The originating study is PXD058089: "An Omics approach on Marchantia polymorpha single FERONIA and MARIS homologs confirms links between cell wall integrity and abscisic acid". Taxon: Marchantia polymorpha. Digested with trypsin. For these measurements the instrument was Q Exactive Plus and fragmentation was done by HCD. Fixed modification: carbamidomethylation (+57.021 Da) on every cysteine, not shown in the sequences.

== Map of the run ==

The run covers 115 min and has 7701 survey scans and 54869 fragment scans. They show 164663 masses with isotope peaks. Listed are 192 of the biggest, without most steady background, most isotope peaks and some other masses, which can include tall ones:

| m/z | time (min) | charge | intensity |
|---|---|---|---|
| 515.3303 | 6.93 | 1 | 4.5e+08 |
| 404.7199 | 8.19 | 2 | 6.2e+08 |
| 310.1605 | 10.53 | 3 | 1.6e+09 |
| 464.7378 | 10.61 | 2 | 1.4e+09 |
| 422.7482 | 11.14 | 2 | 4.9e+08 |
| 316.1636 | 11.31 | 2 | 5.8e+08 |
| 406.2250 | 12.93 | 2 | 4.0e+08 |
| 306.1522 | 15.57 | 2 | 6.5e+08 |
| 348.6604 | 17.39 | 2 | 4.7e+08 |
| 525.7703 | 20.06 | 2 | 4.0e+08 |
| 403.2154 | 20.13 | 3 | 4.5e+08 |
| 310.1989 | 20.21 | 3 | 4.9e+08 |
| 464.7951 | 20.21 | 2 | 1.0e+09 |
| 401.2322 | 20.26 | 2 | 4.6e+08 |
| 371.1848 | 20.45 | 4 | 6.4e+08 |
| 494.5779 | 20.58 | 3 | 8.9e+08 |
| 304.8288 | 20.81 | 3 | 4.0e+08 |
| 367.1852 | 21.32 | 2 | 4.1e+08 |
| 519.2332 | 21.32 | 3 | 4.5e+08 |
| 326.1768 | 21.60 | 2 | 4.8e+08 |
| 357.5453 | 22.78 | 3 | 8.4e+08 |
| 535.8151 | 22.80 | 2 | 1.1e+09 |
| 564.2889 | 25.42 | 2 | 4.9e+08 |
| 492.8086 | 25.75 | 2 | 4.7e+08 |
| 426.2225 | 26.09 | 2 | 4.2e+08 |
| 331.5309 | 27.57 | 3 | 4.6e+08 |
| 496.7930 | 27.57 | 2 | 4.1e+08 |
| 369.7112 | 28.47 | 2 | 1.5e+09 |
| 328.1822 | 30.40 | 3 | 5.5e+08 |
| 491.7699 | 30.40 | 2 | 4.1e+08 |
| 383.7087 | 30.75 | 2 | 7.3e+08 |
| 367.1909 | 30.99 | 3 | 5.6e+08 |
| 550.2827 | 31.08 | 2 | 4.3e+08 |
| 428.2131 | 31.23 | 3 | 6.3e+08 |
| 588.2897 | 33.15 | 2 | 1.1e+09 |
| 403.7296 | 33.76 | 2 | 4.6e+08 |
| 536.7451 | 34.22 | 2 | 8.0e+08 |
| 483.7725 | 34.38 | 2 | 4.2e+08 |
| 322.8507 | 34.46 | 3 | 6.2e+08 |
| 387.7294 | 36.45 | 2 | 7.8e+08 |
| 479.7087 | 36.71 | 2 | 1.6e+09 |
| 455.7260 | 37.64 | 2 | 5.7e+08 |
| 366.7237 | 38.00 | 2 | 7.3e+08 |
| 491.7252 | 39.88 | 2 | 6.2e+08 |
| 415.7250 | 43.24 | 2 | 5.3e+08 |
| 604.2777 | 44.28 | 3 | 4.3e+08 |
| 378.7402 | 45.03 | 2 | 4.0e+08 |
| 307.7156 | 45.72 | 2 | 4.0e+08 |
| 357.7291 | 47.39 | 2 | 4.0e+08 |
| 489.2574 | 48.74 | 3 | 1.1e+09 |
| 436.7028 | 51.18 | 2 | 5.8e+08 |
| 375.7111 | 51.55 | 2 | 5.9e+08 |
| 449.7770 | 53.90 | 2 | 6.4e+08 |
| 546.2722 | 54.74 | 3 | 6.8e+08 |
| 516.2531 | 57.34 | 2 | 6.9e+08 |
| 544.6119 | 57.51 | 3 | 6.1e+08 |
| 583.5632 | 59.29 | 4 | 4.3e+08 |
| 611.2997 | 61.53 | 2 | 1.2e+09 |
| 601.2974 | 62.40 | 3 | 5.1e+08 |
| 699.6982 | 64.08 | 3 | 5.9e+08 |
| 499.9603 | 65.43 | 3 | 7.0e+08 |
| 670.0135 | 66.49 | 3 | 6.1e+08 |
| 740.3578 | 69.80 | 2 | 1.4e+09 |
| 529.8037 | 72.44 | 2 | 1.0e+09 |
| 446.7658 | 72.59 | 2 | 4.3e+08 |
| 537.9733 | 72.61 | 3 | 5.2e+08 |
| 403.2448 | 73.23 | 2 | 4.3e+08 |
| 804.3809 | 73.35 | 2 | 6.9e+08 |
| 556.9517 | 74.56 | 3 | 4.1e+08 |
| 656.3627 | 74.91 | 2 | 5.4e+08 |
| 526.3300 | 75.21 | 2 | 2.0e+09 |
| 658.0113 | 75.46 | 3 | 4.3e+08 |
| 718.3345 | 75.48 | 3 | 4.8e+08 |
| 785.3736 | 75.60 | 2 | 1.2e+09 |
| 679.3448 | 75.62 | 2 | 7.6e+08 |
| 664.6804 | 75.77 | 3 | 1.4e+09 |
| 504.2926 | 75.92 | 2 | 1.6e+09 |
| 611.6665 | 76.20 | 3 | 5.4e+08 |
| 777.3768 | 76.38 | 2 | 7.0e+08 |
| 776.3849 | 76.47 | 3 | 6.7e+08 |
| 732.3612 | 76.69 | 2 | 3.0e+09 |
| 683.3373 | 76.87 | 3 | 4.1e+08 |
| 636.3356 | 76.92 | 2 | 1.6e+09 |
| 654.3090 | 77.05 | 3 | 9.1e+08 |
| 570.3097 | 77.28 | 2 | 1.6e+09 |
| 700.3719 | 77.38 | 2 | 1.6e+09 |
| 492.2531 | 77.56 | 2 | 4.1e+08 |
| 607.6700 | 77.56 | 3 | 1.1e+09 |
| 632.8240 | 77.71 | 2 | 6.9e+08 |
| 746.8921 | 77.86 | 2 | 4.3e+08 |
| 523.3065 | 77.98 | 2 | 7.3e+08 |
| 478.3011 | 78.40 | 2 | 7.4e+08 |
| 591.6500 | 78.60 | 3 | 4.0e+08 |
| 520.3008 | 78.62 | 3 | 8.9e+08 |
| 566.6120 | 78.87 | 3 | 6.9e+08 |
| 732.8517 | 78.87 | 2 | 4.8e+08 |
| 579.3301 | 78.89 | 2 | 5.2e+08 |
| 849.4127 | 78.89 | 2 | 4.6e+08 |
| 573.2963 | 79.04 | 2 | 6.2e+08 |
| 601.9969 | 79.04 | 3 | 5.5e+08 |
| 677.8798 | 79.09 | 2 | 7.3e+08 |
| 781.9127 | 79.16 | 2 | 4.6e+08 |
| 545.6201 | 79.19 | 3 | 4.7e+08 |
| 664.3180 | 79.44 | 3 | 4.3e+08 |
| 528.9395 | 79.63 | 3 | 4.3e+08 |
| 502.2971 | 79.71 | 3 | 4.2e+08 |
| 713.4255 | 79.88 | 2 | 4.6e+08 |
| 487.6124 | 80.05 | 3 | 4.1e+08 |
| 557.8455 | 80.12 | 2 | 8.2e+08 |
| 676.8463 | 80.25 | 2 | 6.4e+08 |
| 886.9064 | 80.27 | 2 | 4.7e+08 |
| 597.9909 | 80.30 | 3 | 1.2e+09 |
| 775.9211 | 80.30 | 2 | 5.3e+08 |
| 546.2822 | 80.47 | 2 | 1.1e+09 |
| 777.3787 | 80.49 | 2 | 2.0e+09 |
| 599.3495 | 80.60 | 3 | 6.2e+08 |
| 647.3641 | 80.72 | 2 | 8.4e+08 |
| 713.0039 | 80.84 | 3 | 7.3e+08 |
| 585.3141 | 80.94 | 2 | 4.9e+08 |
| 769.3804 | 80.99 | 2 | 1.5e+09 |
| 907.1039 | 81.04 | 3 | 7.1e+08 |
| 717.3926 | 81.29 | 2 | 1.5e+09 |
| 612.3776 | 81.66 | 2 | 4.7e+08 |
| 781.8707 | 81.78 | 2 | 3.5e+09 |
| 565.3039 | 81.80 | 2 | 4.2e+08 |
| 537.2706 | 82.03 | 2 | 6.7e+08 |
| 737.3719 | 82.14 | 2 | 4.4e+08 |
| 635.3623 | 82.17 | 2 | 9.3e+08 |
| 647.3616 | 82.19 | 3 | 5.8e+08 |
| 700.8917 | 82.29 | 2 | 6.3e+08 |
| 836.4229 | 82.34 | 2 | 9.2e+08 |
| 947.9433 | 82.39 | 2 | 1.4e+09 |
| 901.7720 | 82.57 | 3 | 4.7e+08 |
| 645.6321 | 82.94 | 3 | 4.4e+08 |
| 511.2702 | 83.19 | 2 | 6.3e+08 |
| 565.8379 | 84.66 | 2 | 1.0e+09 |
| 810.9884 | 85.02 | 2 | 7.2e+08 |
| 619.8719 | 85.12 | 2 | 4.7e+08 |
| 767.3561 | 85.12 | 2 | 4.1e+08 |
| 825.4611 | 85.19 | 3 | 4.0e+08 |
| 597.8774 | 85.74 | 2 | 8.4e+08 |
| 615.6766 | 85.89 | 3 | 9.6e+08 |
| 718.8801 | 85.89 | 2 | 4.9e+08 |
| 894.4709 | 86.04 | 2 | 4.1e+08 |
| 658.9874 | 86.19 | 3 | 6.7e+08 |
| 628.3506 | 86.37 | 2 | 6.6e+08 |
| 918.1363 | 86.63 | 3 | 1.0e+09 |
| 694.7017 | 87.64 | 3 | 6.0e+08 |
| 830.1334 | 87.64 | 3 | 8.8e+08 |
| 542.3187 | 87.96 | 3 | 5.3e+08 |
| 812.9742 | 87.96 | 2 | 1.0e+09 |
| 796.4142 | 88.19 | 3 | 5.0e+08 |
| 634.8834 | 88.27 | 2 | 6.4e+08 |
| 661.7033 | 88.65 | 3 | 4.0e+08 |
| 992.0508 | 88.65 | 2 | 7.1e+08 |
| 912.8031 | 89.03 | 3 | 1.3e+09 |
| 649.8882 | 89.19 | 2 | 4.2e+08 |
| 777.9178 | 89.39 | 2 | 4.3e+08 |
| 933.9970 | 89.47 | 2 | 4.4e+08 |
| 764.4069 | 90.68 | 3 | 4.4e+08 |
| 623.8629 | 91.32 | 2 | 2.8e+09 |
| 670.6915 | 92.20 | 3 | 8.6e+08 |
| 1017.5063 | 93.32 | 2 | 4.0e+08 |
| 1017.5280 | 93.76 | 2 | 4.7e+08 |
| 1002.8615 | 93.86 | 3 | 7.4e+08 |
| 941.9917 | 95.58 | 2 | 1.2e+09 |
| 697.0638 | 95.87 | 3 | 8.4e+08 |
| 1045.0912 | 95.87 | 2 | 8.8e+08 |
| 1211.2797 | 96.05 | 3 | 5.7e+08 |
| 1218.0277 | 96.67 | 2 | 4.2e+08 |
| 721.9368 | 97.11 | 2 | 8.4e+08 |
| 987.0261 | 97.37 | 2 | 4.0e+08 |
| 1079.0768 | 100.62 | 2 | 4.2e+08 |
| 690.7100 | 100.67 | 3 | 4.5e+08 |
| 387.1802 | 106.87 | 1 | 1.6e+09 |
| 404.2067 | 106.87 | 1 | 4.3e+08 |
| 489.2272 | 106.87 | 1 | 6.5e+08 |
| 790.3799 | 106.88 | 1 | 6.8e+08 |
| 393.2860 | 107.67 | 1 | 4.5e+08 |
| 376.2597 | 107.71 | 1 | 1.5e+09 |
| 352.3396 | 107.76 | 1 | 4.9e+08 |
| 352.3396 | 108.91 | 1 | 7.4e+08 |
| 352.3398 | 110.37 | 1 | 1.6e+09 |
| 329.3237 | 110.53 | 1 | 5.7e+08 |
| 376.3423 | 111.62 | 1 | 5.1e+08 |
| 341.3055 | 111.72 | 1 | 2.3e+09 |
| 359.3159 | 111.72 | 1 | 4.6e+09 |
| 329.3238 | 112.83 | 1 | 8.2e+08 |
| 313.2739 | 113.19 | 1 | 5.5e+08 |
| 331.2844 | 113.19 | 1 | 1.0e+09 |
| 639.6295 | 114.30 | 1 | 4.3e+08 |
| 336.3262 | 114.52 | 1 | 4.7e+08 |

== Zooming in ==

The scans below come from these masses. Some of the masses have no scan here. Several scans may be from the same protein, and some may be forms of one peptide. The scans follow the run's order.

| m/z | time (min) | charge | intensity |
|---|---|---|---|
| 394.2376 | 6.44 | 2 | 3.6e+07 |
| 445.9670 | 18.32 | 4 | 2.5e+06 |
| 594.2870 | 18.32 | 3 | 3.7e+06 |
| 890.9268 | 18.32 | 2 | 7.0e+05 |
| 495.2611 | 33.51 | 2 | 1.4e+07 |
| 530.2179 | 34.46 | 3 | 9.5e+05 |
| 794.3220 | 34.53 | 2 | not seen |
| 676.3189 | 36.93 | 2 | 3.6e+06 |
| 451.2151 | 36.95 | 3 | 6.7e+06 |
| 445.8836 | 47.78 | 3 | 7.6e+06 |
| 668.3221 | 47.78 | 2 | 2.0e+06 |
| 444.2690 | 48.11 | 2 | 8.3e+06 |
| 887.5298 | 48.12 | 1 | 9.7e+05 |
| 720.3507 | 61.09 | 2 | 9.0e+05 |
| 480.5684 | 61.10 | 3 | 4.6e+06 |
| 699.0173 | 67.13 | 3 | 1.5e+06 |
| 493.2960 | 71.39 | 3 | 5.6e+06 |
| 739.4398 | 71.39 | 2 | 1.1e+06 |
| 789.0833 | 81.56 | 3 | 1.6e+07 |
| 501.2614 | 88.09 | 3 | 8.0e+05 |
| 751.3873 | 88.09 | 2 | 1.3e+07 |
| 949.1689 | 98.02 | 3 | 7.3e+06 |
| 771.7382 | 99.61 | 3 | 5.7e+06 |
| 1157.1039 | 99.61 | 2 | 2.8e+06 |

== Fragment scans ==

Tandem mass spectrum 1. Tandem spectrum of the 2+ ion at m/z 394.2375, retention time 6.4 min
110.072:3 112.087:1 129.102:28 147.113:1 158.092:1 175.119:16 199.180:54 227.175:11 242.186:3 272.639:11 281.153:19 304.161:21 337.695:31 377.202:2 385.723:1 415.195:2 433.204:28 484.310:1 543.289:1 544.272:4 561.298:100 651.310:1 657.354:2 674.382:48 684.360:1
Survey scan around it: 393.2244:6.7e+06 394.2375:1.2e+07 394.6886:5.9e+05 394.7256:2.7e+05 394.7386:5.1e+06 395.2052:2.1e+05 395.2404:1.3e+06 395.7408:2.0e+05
What each peak is:
y(1) +R 175.119
y(2) +E 304.161
y(5) +SAV 561.298
y(5)^2+ 281.153
y(6) +L 674.382
y(6)^2+ 337.695
b(2) +LL 227.175
b(5) +SAV 484.310
y(1)-17 158.092
y(5)-18 543.289
y(5)-17 544.272
y(5)-17^2+ 272.639
y(6)-17 657.354
a(2) 199.180
p-17^2+ 385.723
imm(R-17) 112.087
ID: LLSAVER (65%)
Source protein: Fanconi anemia group D2 protein (Mp_1g20410, A0AAF6ASA1), if the peptide is right

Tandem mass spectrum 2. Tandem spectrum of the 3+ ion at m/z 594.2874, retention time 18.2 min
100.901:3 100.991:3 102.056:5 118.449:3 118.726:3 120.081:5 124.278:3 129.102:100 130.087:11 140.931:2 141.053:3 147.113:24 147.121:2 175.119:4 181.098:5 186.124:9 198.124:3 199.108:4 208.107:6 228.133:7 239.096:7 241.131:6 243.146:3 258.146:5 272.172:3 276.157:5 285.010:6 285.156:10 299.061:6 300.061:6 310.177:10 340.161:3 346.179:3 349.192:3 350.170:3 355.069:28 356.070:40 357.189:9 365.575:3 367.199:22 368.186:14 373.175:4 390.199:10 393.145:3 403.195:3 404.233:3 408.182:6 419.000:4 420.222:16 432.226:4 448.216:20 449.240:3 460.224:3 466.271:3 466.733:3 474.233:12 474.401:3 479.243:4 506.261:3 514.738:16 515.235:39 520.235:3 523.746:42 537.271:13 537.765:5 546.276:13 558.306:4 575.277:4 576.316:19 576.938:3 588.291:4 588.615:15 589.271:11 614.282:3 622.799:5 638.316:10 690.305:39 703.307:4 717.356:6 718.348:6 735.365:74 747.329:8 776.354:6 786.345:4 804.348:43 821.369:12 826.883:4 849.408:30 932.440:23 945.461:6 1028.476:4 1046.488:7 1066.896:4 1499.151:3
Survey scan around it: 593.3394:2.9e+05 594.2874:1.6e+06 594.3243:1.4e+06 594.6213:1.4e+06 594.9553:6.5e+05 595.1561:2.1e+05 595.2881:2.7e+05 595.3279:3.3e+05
What each peak is:
y(1) +K 147.113
y(2) +E 276.157
y(3) +N 390.199
y(4) +F 537.271
y(5) +T 638.316
y(6) +P 735.365
y(6)^2+ 368.186
y(7) +N 849.408
y(10)^2+ +GGK 546.276
b(4) 474.233
b(5) +T 575.277
b(6) +D 690.305
b(7) +G 747.329
b(8) +G 804.348
b(9) +K 932.440
b(9)^2+ 466.733
b(10) +N 1046.488
b(10)^2+ 523.746
b(12)^2+ +PT 622.799
y(1)-18 129.102
y(1)-17 130.087
y(2)-18 258.146
y(3)-17 373.175
y(4)-17 520.235
y(6)-18 717.356
y(6)-17 718.348
y(10)-17^2+ 537.765
y(13)-17^2+ 703.307
b(2)-17 241.131
b(8)-18 786.345
b(10)-18 1028.476
b(10)-18^2+ 514.738
b(10)-17^2+ 515.235
b(12)-17^2+ 614.282
a(8) 776.354
p-18^3+ 588.291
p-17^3+ 588.615
int. PT-18 181.098
int. GK 186.124
int. PT 199.108
int. KN 243.146
int. PTF 346.179
int. GGKN 357.189
imm(E) 102.056
imm(F) 120.081
ID: TRTDTDGGKNPTFNEK (99%)
Source protein: C2 domain-containing protein (AXG93_17s1130, A0A176VHY6)

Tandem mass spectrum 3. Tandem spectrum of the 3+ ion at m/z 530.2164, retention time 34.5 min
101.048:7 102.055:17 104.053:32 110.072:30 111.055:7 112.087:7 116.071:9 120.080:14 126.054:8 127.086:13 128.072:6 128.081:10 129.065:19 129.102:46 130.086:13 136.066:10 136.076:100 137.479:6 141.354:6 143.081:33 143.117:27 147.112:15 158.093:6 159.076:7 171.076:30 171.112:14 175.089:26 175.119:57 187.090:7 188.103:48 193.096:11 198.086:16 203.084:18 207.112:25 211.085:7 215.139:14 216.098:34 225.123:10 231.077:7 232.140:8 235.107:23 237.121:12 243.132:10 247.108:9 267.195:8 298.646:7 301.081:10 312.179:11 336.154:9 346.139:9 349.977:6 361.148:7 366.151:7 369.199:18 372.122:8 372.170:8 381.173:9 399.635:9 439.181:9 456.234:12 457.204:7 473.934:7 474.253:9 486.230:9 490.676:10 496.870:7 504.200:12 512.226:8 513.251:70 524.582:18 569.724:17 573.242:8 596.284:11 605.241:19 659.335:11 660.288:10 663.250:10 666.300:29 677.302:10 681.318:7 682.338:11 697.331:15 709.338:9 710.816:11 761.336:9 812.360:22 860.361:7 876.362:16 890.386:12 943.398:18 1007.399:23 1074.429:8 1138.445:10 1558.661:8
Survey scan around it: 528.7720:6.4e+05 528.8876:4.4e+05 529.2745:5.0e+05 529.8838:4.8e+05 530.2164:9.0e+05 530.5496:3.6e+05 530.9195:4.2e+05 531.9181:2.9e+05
What each peak is:
y(1) +R 175.119
y(2) +H 312.179
y(3) +G 369.199
y(4) +S 456.234
y(5) +G 513.251
y(6) +M[Oxidation] 660.288
y(7) +T 761.336
y(7)^2+ 381.173
y(8) +D 876.362
y(9) +M 1007.399
y(9)^2+ 504.200
y(10) +M 1138.445
y(10)^2+ 569.724
y(11)^2+ +A 605.241
b(2) +NT 216.098
y(1)-17 158.093
y(7)-18^2+ 372.170
y(8)-64 812.360
y(9)-64 943.398
y(11)-64^2+ 573.242
b(2)-18 198.086
b(3)-18 361.148
a(2) 188.103
int. TYA 336.154
int. YAM 366.151
imm(M) 104.053
imm(H) 110.072
imm(R-17) 112.087
imm(Y) 136.076
ID: NTYAMMDTM[Oxidation]GSGHR selected as M+1 (99%)
Source protein: UDP-glucuronate decarboxylase (Mp_5g19150, A0AAF6BJZ1)

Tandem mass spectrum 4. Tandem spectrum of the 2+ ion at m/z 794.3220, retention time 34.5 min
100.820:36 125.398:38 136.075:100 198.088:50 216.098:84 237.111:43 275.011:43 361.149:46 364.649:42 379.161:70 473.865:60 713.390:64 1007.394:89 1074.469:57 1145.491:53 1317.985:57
What each peak is:
y(9) 1007.394
b(2) +NT 216.098
b(3) +Y 379.161
b(2)-18 198.088
b(3)-18 361.149
imm(Y) 136.075
ID: NTYAMM[Oxidation]DTMGSGHR (30%); alternatively NTYAMMDTM[Oxidation]GSGHR (25%)
The site of the modification is ambiguous.
Source protein: UDP-glucuronate decarboxylase (Mp_5g19150, A0AAF6BJZ1), if the peptide is right

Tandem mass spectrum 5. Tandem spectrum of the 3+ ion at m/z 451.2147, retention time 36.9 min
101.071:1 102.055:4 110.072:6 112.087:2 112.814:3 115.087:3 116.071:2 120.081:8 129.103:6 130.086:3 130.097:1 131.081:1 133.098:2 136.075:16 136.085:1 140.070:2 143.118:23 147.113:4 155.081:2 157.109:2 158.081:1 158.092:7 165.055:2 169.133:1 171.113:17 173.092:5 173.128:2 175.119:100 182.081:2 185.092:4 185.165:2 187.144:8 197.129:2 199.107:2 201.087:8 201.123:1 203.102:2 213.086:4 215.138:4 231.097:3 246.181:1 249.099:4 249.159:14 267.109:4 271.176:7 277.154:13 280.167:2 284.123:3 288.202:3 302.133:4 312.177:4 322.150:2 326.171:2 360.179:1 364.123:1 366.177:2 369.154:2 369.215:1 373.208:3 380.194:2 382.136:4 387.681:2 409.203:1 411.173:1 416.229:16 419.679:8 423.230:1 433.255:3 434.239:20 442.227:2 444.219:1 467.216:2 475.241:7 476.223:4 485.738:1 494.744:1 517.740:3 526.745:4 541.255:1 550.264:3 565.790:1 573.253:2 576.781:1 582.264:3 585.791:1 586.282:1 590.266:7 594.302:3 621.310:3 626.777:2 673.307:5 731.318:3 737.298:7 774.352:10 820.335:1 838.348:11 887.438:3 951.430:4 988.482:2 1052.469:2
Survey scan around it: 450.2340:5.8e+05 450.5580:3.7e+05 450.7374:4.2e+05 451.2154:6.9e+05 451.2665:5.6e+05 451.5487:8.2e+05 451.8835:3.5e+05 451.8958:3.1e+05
What each peak is:
y(1) +R 175.119
y(2) +H 312.177
y(3) +Y 475.241
y(4) +D 590.266
y(5) +M[Oxidation] 737.298
y(5)^2+ 369.154
y(6) +T 838.348
y(6)^2+ 419.679
y(7) +L 951.430
y(7)^2+ 476.223
y(8) +T 1052.469
y(8)^2+ 526.745
y(10)^2+ +AE 626.777
b(2) +VA 171.113
y(1)-18 157.109
y(1)-17 158.092
y(5)-64 673.307
y(6)-64 774.352
y(6)-18 820.335
y(6)-64^2+ 387.681
y(7)-64 887.438
y(7)-64^2+ 444.219
y(7)-18^2+ 467.216
y(8)-64 988.482
y(8)-64^2+ 494.744
y(8)-18^2+ 517.740
y(9)-18^2+ 582.264
a(2) 143.118
int. AE-28 173.092
int. TL-28 187.144
int. TL-18 197.129
int. AE 201.087
int. ET-28 203.102
int. ET-18 213.086
int. TL 215.138
int. ET 231.097
int. AET-18 284.123
int. AET 302.133
imm(E) 102.055
imm(H) 110.072
imm(R-17) 112.087
imm(Y) 136.075
ID: VAETLTM[Oxidation]DYHR (99%)
Source protein: UDP-glucuronate decarboxylase (Mp_5g19150, A0AAF6BJZ1)

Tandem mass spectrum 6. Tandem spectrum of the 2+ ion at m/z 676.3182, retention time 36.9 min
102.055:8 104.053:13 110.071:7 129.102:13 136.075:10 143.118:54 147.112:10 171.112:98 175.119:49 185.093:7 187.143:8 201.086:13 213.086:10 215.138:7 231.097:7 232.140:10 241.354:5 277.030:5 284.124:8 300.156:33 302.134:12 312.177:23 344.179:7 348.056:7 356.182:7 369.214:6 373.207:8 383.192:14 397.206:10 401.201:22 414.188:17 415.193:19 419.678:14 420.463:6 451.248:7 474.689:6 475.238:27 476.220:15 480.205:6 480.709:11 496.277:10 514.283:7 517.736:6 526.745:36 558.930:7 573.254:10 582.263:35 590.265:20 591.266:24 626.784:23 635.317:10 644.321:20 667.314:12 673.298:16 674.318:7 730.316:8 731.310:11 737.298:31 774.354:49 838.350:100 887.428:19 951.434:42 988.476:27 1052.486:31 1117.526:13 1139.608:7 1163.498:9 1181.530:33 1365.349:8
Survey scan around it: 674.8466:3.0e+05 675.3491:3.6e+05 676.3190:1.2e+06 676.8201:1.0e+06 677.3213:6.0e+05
The same neutral mass as scan 5, at another charge and at about the same time. Recurring here: scan 5's y(5), y(6), y(6)^2+, y(7), y(7)^2+, y(8), y(8)^2+ and y(10)^2+.
What each peak is:
y(1) +R 175.119
y(2) +H 312.177
y(3) +Y 475.238
y(4) +D 590.265
y(5) +M[Oxidation] 737.298
y(6) +T 838.350
y(6)^2+ 419.678
y(7) +L 951.434
y(7)^2+ 476.220
y(8) +T 1052.486
y(8)^2+ 526.745
y(9) +E 1181.530
y(9)^2+ 591.266
y(10)^2+ +A 626.784
b(2) +VA 171.112
b(3) +E 300.156
b(4) +T 401.201
b(5) +L 514.283
y(6)-64 774.354
y(8)-64 988.476
y(8)-18^2+ 517.736
y(9)-64 1117.526
y(9)-18^2+ 582.263
b(4)-18 383.192
b(5)-18 496.277
a(2) 143.118
a(4) 373.207
p-64^2+ 644.321
p-18^2+ 667.314
int. TL-28 187.143
int. AE 201.086
int. ET-18 213.086
int. TL 215.138
int. ET 231.097
int. AET-18 284.124
int. AET 302.134
int. ETL 344.179
imm(E) 102.055
imm(M) 104.053
imm(H) 110.071
imm(Y) 136.075
ID: VAETLTM[Oxidation]DYHR (99%)
Source protein: UDP-glucuronate decarboxylase (Mp_5g19150, A0AAF6BJZ1)

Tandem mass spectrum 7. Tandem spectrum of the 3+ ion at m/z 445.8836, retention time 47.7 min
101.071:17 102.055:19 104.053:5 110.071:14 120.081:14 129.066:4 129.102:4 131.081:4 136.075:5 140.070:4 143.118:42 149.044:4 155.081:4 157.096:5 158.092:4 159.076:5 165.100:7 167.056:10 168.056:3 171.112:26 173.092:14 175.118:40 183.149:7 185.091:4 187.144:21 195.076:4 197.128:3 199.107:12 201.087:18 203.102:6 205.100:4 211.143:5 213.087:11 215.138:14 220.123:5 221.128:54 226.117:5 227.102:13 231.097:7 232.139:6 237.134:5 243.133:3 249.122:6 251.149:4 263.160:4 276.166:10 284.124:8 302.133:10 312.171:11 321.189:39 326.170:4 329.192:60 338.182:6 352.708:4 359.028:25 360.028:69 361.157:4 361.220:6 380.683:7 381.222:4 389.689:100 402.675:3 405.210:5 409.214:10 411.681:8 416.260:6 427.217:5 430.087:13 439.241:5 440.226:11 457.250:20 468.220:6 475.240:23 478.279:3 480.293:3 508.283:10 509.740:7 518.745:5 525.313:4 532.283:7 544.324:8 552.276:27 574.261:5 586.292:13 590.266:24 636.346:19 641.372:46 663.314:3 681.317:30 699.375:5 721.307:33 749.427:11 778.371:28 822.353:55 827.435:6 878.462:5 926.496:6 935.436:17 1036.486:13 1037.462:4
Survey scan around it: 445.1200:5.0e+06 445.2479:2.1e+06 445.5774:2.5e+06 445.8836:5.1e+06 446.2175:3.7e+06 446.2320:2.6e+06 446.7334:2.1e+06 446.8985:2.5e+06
Compared with scan 6, the neutral mass is about 15.99 Da lighter. Shared peaks include that scan's b(2), y(1), y(3) and y(4). Shifted by that mass, divided by the ion's charge: that scan's y(5) to 721.307, y(6) to 822.353, y(6)^2+ to 411.681, y(7) to 935.436, y(7)^2+ to 468.220.
What each peak is:
y(1) +R 175.118
y(3) +YH 475.240
y(4) +D 590.266
y(5) +M 721.307
y(5)^2+ 361.157
y(6) +T 822.353
y(6)^2+ 411.681
y(7) +L 935.436
y(7)^2+ 468.220
y(8) +T 1036.486
y(8)^2+ 518.745
b(2) +VA 171.112
y(1)-17 158.092
y(6)-18^2+ 402.675
y(8)-18^2+ 509.740
y(9)-18^2+ 574.261
a(2) 143.118
int. AET-18 284.124
int. AET 302.133
imm(E) 102.055
imm(M) 104.053
imm(H) 110.071
imm(Y) 136.075
ID: VAETLTMDYHR (99%)
Source protein: UDP-glucuronate decarboxylase (Mp_5g19150, A0AAF6BJZ1)

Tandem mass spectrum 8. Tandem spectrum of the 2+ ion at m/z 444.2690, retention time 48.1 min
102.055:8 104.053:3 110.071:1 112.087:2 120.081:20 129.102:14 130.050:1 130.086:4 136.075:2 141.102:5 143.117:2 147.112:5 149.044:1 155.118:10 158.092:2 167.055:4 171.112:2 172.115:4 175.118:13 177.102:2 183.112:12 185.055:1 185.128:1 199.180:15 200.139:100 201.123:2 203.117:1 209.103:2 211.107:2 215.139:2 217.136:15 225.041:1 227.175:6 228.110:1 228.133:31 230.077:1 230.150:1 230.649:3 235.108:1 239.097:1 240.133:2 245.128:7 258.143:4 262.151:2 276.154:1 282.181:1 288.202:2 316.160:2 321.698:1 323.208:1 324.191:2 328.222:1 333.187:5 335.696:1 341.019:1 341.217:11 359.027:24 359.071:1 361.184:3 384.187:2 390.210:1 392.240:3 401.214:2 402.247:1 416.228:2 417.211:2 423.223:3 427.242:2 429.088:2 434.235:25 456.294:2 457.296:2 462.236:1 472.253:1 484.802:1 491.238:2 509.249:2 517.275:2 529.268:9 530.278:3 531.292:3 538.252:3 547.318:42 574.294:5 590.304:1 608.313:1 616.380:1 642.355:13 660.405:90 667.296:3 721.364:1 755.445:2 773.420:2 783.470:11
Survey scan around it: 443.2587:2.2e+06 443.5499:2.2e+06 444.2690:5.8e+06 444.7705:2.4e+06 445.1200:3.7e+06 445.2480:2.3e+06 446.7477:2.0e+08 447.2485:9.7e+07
What each peak is:
y(1) +R 175.118
y(2) +S 262.151
y(3) +A 333.187
y(4) +T 434.235
y(5) +L 547.318
y(6) +L 660.405
b(2) +NI 228.133
b(3) +L 341.217
y(1)-17 158.092
y(3)-17 316.160
y(4)-18 416.228
y(4)-17 417.211
y(6)-18^2+ 321.698
b(2)-17 211.107
b(3)-18 323.208
b(3)-17 324.191
a(2) 200.139
int. IL-28 199.180
int. LT 215.139
int. IL 227.175
int. LLT 328.222
imm(R-17) 112.087
ID: NILLTASR (99%)
Source protein: Tr-type G domain-containing protein (AXG93_3661s1100, A0A176VMC3)

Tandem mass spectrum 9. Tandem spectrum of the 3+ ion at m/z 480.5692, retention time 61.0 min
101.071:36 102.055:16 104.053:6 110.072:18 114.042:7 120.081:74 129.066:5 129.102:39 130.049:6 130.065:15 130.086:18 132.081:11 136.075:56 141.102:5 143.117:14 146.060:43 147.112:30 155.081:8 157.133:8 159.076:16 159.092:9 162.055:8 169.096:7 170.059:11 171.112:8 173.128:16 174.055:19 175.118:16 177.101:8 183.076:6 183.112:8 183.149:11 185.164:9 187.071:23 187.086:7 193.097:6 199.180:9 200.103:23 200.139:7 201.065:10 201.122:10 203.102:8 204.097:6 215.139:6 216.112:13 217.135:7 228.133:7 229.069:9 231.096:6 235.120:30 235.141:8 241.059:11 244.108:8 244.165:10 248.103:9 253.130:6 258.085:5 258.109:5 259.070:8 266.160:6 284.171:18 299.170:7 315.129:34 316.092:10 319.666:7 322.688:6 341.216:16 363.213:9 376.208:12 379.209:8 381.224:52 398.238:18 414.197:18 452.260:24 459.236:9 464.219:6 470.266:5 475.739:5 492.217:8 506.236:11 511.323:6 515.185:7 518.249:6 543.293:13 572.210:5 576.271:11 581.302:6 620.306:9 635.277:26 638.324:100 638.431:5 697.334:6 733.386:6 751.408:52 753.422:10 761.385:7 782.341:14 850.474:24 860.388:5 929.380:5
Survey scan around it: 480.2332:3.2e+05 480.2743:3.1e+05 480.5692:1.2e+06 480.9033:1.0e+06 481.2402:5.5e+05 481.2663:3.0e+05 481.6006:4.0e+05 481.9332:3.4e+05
What each peak is:
y(1) +K 147.112
y(2) +P 244.165
y(3) +P 341.216
y(3)^2+ 171.112
y(4) +G 398.238
y(5) +I 511.323
b(4) 506.236
b(5) +E 635.277
b(6) +F 782.341
b(7) +M[Oxidation] 929.380
y(1)-18 129.102
y(1)-17 130.086
p-64^3+ 459.236
imm(E) 102.055
imm(M) 104.053
imm(F) 120.081
imm(Y) 136.075
ID: REGYEFM[Oxidation]IGPPK (95%)
Source protein: Tr-type G domain-containing protein (AXG93_3661s1100, A0A176VMC3)

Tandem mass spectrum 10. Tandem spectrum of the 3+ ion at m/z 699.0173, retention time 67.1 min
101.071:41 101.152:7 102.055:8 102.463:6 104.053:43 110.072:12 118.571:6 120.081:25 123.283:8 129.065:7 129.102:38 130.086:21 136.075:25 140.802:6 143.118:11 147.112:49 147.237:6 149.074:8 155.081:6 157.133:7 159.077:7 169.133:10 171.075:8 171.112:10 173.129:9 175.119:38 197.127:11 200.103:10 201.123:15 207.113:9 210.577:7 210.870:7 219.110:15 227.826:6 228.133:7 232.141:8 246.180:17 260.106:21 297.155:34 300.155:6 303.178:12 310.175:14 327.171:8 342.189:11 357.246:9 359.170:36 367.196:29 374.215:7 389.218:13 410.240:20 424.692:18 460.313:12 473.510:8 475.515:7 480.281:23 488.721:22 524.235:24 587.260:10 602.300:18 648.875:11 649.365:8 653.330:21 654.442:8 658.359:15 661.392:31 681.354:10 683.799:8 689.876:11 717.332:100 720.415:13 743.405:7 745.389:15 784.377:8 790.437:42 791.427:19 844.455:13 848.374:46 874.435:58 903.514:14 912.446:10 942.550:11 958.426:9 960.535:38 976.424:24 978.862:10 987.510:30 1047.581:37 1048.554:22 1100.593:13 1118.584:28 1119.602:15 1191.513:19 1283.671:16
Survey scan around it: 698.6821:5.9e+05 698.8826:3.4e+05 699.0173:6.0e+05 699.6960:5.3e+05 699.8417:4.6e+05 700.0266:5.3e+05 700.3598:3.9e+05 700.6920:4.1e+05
What each peak is:
y(1) +K 147.112
y(2) +V 246.180
y(4) +TL 460.313
y(6) +NS 661.392
y(7) +E 790.437
y(8) +L 903.514
y(9) +G 960.535
y(10) +S 1047.581
y(11) +A 1118.584
b(3) +RGQ 342.189
b(5) +M[Oxidation]L 602.300
b(6) +D 717.332
b(6)^2+ 359.170
b(7) +M 848.374
b(7)^2+ 424.692
b(8) +Q 976.424
b(8)^2+ 488.721
b(9)^2+ +A 524.235
b(11) +SG 1191.513
y(1)-18 129.102
y(1)-17 130.086
y(11)-18 1100.593
b(7)-64 784.377
b(8)-18 958.426
b(11)-18^2+ 587.260
int. GL-28 143.118
int. AS 159.077
int. GL 171.112
int. QA 200.103
int. MQ 260.106
int. GLE 300.155
imm(Q) 101.071
imm(E) 102.055
imm(M) 104.053
ID: RGQM[Oxidation]LDMQASGLENSTLVK selected as M+1 (99%)
Source protein: Tr-type G domain-containing protein (AXG93_3661s1100, A0A176VMC3)

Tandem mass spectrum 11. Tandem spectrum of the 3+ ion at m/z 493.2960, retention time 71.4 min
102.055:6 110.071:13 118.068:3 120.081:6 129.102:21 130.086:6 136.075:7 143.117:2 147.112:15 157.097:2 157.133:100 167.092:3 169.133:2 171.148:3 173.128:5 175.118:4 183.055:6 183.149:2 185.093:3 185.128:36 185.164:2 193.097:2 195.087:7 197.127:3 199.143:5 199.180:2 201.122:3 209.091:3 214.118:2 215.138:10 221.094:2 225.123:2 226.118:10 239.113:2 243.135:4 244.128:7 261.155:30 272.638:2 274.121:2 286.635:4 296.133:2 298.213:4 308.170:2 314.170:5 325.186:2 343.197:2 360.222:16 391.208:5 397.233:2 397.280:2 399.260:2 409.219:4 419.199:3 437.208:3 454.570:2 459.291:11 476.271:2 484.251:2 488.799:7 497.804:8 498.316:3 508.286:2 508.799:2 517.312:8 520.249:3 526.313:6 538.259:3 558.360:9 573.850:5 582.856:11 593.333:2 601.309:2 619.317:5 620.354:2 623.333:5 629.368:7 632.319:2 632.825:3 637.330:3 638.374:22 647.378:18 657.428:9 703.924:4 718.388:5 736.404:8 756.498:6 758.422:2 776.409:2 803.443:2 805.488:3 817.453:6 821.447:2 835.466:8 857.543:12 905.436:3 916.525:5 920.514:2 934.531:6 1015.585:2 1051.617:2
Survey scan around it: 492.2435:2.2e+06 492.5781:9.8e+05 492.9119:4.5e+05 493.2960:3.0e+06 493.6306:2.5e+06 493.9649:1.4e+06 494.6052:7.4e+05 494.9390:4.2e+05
What each peak is:
y(1) +K 147.112
y(2) +N 261.155
y(3) +V 360.222
y(4) +V 459.291
y(5) +V 558.360
y(6) +V 657.428
y(7) +V 756.498
y(8) +T 857.543
y(9)^2+ +H 497.804
y(10) +G 1051.617
y(10)^2+ 526.313
y(11)^2+ +L 582.856
y(12)^2+ +E 647.378
y(13)^2+ +L 703.924
b(2) +AL 185.128
b(3) +E 314.170
b(8) 821.447
b(9) +V 920.514
y(1)-18 129.102
y(1)-17 130.086
y(2)-17 244.128
y(3)-17 343.197
y(9)-18^2+ 488.799
y(10)-18^2+ 517.312
y(11)-18^2+ 573.850
y(12)-18^2+ 638.374
b(8)-18 803.443
a(2) 157.133
int. GH-28 167.092
int. VV-28 171.148
int. TV-28 173.128
int. GH 195.087
int. VV 199.143
int. TV 201.122
int. VN 214.118
int. LE-28 215.138
int. LE-18 225.123
int. HT 239.113
int. LE 243.135
int. GHT 296.133
int. VVV 298.213
int. LGH 308.170
int. VVVV 397.280
int. TVVV 399.260
int. LGHT 409.219
imm(E) 102.055
imm(H) 110.071
ID: ALELGHTVVVVVNK (99%)
Source protein: Tr-type G domain-containing protein (AXG93_3661s1100, A0A176VMC3)

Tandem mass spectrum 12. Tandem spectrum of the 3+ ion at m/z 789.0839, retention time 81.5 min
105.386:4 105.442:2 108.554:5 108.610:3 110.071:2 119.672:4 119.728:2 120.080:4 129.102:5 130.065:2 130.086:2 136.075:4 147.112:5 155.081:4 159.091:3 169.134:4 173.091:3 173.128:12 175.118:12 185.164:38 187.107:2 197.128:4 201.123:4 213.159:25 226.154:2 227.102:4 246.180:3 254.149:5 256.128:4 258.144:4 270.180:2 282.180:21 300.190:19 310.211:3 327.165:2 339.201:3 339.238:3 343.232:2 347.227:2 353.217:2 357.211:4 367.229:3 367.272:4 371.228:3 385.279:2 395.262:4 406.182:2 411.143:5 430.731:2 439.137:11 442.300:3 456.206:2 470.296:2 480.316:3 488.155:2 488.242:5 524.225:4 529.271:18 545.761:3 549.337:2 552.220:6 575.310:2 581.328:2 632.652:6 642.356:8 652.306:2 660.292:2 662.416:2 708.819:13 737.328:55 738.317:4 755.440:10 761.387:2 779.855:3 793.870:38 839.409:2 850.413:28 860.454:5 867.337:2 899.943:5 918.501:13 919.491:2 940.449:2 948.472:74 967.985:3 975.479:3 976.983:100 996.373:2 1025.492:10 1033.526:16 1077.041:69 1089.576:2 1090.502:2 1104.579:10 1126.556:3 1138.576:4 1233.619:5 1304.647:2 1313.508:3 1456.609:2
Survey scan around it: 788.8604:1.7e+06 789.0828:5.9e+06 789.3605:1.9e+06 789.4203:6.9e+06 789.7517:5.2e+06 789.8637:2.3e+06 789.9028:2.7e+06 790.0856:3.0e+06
What each peak is:
y(1) +R 175.118
y(5) 575.310
y(7) +RE 860.454
y(7)^2+ 430.731
y(8) +D 975.479
y(8)^2+ 488.242
y(9) +D 1090.502
y(9)^2+ 545.761
y(11)^2+ +ND 660.292
y(12)^2+ +P 708.819
y(13)^2+ +G 737.328
y(14)^2+ +L 793.870
y(15)^2+ +L 850.413
y(16)^2+ +V 899.943
y(17)^2+ +P 948.472
y(18)^2+ +G 976.983
y(19)^2+ +I 1033.526
y(20)^2+ +S 1077.041
b(2) +LV 213.159
b(3) +S 300.190
b(5) +IG 470.296
y(18)-18^2+ 967.985
b(3)-18 282.180
b(4)-18 395.262
b(6)-18 549.337
a(2) 185.164
a(5) 442.300
int. GP 155.081
int. PV-28 169.134
int. SI-28 173.128
int. VS 187.107
int. PV 197.128
int. SI 201.123
int. GPV 254.149
int. SIG 258.144
int. PVL 310.211
int. VSIG 357.211
int. PVLLG 480.316
ID: LVSIGPVLLGPNDDDREAVTER (99%)
Source protein: Phosducin domain-containing protein (AXG93_2789s1220, A0A176W9W9)

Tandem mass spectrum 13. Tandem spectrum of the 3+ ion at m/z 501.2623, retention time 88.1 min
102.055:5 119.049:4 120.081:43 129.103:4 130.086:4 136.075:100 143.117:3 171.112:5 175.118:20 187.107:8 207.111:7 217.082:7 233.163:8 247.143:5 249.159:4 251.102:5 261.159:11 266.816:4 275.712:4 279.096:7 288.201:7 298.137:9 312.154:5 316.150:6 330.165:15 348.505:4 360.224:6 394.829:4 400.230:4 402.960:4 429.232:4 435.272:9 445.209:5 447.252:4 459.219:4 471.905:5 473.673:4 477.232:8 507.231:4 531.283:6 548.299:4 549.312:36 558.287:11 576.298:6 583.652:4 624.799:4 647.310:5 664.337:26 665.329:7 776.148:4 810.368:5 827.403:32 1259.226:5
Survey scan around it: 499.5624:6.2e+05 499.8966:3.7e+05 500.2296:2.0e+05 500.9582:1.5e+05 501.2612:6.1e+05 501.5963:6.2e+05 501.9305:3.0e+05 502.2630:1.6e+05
What each peak is:
y(1) +R 175.118
y(2) +I 288.201
y(3) +F 435.272
y(4) +N 549.312
y(5) +D 664.337
y(6) +Y 827.403
b(2) +VS 187.107
b(3) +E 316.150
b(4) +L 429.232
b(5) +F 576.298
y(5)-17 647.310
y(6)-17 810.368
b(3)-18 298.137
b(5)-18 558.287
int. SE 217.082
int. LF-28 233.163
int. FV 247.143
int. YD-28 251.102
int. LF 261.159
int. YD 279.096
int. SEL-18 312.154
int. SEL 330.165
int. LFV 360.224
int. SELF 477.232
imm(E) 102.055
imm(F) 120.081
imm(Y) 136.075
ID: VSELFVYDNFIR (99%)
Source protein: Tr-type G domain-containing protein (AXG93_3661s1100, A0A176VMC3)

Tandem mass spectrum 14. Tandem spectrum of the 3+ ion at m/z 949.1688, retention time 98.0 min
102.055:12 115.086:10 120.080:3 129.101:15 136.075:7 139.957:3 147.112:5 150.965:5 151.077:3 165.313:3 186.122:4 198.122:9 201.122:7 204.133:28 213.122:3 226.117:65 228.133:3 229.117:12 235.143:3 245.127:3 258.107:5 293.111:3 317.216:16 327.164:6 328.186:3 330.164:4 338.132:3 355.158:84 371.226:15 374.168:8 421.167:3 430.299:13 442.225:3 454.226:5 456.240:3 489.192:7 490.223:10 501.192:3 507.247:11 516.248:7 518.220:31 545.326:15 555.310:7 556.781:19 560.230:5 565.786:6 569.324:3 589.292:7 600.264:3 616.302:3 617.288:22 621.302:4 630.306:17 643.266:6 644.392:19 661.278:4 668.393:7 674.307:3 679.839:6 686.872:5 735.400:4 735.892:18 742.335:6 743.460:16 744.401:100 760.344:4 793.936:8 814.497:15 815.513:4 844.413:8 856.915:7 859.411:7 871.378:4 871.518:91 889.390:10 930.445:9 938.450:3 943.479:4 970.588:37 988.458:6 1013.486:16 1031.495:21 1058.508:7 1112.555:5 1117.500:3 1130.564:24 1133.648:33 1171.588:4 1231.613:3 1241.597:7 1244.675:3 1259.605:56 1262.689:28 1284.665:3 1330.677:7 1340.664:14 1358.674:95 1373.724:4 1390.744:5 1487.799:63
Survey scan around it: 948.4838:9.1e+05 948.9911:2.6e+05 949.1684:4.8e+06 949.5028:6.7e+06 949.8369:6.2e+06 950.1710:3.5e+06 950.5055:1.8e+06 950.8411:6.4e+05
What each peak is:
y(1) +K 147.112
y(2) +G 204.133
y(3) +L 317.216
y(4) +L 430.299
y(5) +D 545.326
y(6) +V 644.392
y(7) +V 743.460
y(8) +A 814.497
y(9) +G 871.518
y(10) +V 970.588
y(11) +Y 1133.648
y(12) +E 1262.689
y(13) +Q 1390.744
y(14) +P 1487.799
y(15)^2+ +V 793.936
b(3) +KLE 371.226
b(7) 859.411
b(8) +A 930.445
b(9) +T 1031.495
b(9)^2+ 516.248
b(10) +V 1130.564
b(10)^2+ 565.786
b(11) +E 1259.605
b(11)^2+ 630.306
b(12) +V 1358.674
b(12)^2+ 679.839
b(15)^2+ +PQE 856.915
b(16)^2+ +Y 938.450
y(1)-18 129.101
y(2)-18 186.122
y(12)-18 1244.675
y(13)-17 1373.724
y(13)-18^2+ 686.872
y(14)-18^2+ 735.400
y(14)-17^2+ 735.892
b(9)-18 1013.486
b(9)-18^2+ 507.247
b(10)-18 1112.555
b(10)-18^2+ 556.781
b(11)-18 1241.597
b(11)-18^2+ 621.302
b(12)-18 1340.664
a(11) 1231.613
a(12) 1330.677
p-17^3+ 943.479
int. PQ-28 198.122
int. TV 201.122
int. PQ 226.117
int. VGA 228.133
int. VE 229.117
int. PF 245.127
int. QE 258.107
int. EY 293.111
int. VEV 328.186
int. TVE 330.164
int. PQE 355.158
int. EPF 374.168
int. QEY 421.167
int. EVPQ 454.226
int. PFED 489.192
int. PQEY 518.220
int. PFEDA 560.230
int. PQEYV 617.288
int. PFEDAT 661.278
int. PQEYVG 674.307
imm(E) 102.055
imm(F) 120.080
imm(Y) 136.075
ID: KLEPFEDATVEVPQEYVGAVVDLLGK (99%)
Source protein: Tr-type G domain-containing protein (AXG93_3661s1100, A0A176VMC3)

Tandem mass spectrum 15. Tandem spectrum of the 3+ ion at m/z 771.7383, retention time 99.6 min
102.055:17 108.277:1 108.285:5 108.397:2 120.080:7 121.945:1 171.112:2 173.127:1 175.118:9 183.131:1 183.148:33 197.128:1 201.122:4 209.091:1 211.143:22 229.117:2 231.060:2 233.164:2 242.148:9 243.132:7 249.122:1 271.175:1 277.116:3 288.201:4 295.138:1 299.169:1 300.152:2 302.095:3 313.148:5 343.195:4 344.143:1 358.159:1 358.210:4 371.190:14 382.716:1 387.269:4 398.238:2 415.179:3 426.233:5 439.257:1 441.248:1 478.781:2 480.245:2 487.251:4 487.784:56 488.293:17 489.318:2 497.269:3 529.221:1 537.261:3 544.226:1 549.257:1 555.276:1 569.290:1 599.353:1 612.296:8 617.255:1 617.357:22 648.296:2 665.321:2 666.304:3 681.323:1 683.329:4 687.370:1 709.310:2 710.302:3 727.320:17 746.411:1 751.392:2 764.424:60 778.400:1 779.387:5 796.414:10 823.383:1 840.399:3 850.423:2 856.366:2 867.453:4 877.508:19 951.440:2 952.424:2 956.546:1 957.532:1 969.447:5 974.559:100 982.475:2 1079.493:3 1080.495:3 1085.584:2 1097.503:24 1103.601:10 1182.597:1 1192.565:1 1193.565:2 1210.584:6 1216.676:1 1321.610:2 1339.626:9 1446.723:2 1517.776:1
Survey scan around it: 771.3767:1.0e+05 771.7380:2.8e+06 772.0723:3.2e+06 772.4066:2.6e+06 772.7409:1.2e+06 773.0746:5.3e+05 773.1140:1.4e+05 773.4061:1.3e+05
What each peak is:
y(1) +R 175.118
y(2) +I 288.201
y(3) +V 387.269
y(5) +ET 617.357
y(6) +F 764.424
y(6)^2+ 382.716
y(7) +L 877.508
y(7)^2+ 439.257
y(8) +P 974.559
y(8)^2+ 487.784
y(9) +E 1103.601
y(10) +L 1216.676
y(13) +ADD 1517.776
b(3) +AGL 242.148
b(4) +E 371.190
b(6) +PT 569.290
b(7) +N 683.329
b(8) +L 796.414
b(9) +A 867.453
b(10) +D 982.475
b(11) +D 1097.503
b(12) +L 1210.584
b(13) +E 1339.626
y(2)-17 271.175
y(6)-18 746.411
y(8)-18 956.546
y(8)-17 957.532
y(8)-18^2+ 478.781
y(9)-18 1085.584
b(7)-18 665.321
b(7)-17 666.304
b(8)-18 778.400
b(8)-17 779.387
b(9)-17 850.423
b(11)-18 1079.493
b(12)-18 1192.565
b(12)-17 1193.565
b(13)-18 1321.610
a(4) 343.195
a(12) 1182.597
int. GL 171.112
int. TV-28 173.127
int. PL-28 183.148
int. TV 201.122
int. PL 211.143
int. DL 229.117
int. DD 231.060
int. LE 243.132
int. FE-28 249.122
int. FE 277.116
int. PTN-18 295.138
int. NLA 299.169
int. GLE 300.152
int. ADD 302.095
int. PTN 313.148
int. DDL 344.143
int. DLE 358.159
int. PLF 358.210
int. LADD 415.179
int. PTNL 426.233
int. EPLF 487.251
int. PTNLA 497.269
int. PTNLAD 612.296
int. PLFETV 687.370
imm(E) 102.055
imm(F) 120.080
b(11)-18 M+1 1080.495
ID: AGLEPTNLADDLEPLFETVIR (99%)
Source protein: Tr-type G domain-containing protein (AXG93_3661s1100, A0A176VMC3)

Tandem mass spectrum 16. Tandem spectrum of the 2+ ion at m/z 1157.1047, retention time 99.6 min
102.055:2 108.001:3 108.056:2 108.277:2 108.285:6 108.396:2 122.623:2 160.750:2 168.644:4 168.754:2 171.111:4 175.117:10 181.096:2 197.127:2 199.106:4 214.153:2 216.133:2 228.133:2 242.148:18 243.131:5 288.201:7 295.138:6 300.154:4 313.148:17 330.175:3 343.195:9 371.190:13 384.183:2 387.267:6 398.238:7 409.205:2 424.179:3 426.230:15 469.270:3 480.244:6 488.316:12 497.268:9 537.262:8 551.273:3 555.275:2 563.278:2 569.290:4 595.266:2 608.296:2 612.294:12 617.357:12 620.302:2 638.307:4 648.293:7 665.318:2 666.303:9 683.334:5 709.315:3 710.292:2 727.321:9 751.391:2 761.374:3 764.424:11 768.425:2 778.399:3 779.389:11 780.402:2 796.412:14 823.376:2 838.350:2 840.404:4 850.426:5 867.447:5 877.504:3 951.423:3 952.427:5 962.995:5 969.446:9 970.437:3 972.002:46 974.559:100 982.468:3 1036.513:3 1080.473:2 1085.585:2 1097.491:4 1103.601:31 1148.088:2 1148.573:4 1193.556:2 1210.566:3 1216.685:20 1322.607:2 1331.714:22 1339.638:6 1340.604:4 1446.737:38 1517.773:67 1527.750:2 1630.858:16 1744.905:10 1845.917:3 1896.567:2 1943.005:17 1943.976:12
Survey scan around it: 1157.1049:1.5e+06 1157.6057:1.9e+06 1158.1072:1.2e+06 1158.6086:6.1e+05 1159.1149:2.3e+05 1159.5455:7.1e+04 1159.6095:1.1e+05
The same neutral mass as scan 15, in a different charge state and at about the same time. Recurring here: scan 15's y(3), y(5), y(6), y(7), y(8), y(9), y(10) and y(13).
What each peak is:
y(1) +R 175.117
y(2) +I 288.201
y(3) +V 387.267
y(4) +T 488.316
y(5) +E 617.357
y(6) +F 764.424
y(7) +L 877.504
y(8) +P 974.559
y(9) +E 1103.601
y(10) +L 1216.685
y(11) +D 1331.714
y(12) +D 1446.737
y(13) +A 1517.773
y(14) +L 1630.858
y(15) +N 1744.905
y(17) +PT 1943.005
y(17)^2+ 972.002
y(18)^2+ +E 1036.513
b(3) +AGL 242.148
b(4) +E 371.190
b(6) +PT 569.290
b(7) +N 683.334
b(8) +L 796.412
b(9) +A 867.447
b(10) +D 982.468
b(13) +DLE 1339.638
y(9)-18 1085.585
y(17)-18^2+ 962.995
b(6)-18 551.273
b(7)-18 665.318
b(7)-17 666.303
b(8)-18 778.399
b(8)-17 779.389
b(9)-17 850.426
b(11)-17 1080.473
b(12)-17 1193.556
b(13)-17 1322.607
a(3) 214.153
a(4) 343.195
p-18^2+ 1148.088
p-17^2+ 1148.573
int. GL 171.111
int. PT-18 181.096
int. PT 199.106
int. NL 228.133
int. LE 243.131
int. PTN-18 295.138
int. GLE 300.154
int. PTN 313.148
int. PTNL 426.230
int. PTNLA 497.268
int. PTNLAD 612.294
imm(E) 102.055
ID: AGLEPTNLADDLEPLFETVIR (99%)
Source protein: Tr-type G domain-containing protein (AXG93_3661s1100, A0A176VMC3)

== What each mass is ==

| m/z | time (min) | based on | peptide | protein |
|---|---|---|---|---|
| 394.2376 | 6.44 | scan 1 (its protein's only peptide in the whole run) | LLSAVER (uncertain) | Fanconi anemia group D2 protein (A0AAF6ASA1), if the peptide is right (rests on one peptide) |
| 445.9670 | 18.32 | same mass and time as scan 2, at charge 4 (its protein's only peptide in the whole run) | TRTDTDGGKNPTFNEK | C2 domain-containing protein (A0A176VHY6) (rests on one peptide) |
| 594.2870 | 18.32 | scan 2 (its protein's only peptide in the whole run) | TRTDTDGGKNPTFNEK | C2 domain-containing protein (A0A176VHY6) (rests on one peptide) |
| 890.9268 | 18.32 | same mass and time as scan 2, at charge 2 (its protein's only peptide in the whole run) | TRTDTDGGKNPTFNEK | C2 domain-containing protein (A0A176VHY6) (rests on one peptide) |
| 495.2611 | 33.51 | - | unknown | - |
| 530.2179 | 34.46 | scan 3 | NTYAMMDTM[Oxidation]GSGHR selected as M+1 | UDP-glucuronate decarboxylase (A0AAF6BJZ1) |
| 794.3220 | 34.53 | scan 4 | NTYAMM[Oxidation]DTMGSGHR (only a guess) | UDP-glucuronate decarboxylase (A0AAF6BJZ1), if the peptide is right |
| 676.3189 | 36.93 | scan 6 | VAETLTM[Oxidation]DYHR | UDP-glucuronate decarboxylase (A0AAF6BJZ1) |
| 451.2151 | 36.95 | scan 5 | VAETLTM[Oxidation]DYHR | UDP-glucuronate decarboxylase (A0AAF6BJZ1) |
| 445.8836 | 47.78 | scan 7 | VAETLTMDYHR | UDP-glucuronate decarboxylase (A0AAF6BJZ1) |
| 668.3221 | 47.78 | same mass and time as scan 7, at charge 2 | VAETLTMDYHR | UDP-glucuronate decarboxylase (A0AAF6BJZ1) |
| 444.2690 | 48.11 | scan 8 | NILLTASR | Tr-type G domain-containing protein (A0A176VMC3) |
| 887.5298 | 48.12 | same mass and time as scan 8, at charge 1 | NILLTASR | Tr-type G domain-containing protein (A0A176VMC3) |
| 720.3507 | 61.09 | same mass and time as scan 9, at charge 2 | REGYEFM[Oxidation]IGPPK | Tr-type G domain-containing protein (A0A176VMC3) |
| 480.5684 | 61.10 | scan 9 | REGYEFM[Oxidation]IGPPK | Tr-type G domain-containing protein (A0A176VMC3) |
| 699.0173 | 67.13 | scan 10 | RGQM[Oxidation]LDMQASGLENSTLVK selected as M+1 | Tr-type G domain-containing protein (A0A176VMC3) |
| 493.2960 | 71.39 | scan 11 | ALELGHTVVVVVNK | Tr-type G domain-containing protein (A0A176VMC3) |
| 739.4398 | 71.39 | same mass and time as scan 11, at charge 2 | ALELGHTVVVVVNK | Tr-type G domain-containing protein (A0A176VMC3) |
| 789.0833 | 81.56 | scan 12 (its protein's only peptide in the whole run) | LVSIGPVLLGPNDDDREAVTER | Phosducin domain-containing protein (A0A176W9W9) (rests on one peptide) |
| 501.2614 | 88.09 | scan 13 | VSELFVYDNFIR | Tr-type G domain-containing protein (A0A176VMC3) |
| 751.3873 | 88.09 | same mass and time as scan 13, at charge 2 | VSELFVYDNFIR | Tr-type G domain-containing protein (A0A176VMC3) |
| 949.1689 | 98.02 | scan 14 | KLEPFEDATVEVPQEYVGAVVDLLGK | Tr-type G domain-containing protein (A0A176VMC3) |
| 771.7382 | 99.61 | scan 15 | AGLEPTNLADDLEPLFETVIR | Tr-type G domain-containing protein (A0A176VMC3) |
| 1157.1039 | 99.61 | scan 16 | AGLEPTNLADDLEPLFETVIR | Tr-type G domain-containing protein (A0A176VMC3) |

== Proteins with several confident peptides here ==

- Scans 3, 5, 6 and 7: 2 peptides of UDP-glucuronate decarboxylase (Mp_5g19150, A0AAF6BJZ1). These scans cover residues 74-87 and 268-278 of its 436 residues. Scan 4 may belong here too.
- Scans 8, 9, 10, 11, 13, 14, 15 and 16: 7 peptides of Tr-type G domain-containing protein (AXG93_3661s1100, A0A176VMC3). These scans cover residues 208-221, 264-284, 343-354, 467-478, 488-513, 515-533 and 546-553 of its 737 residues.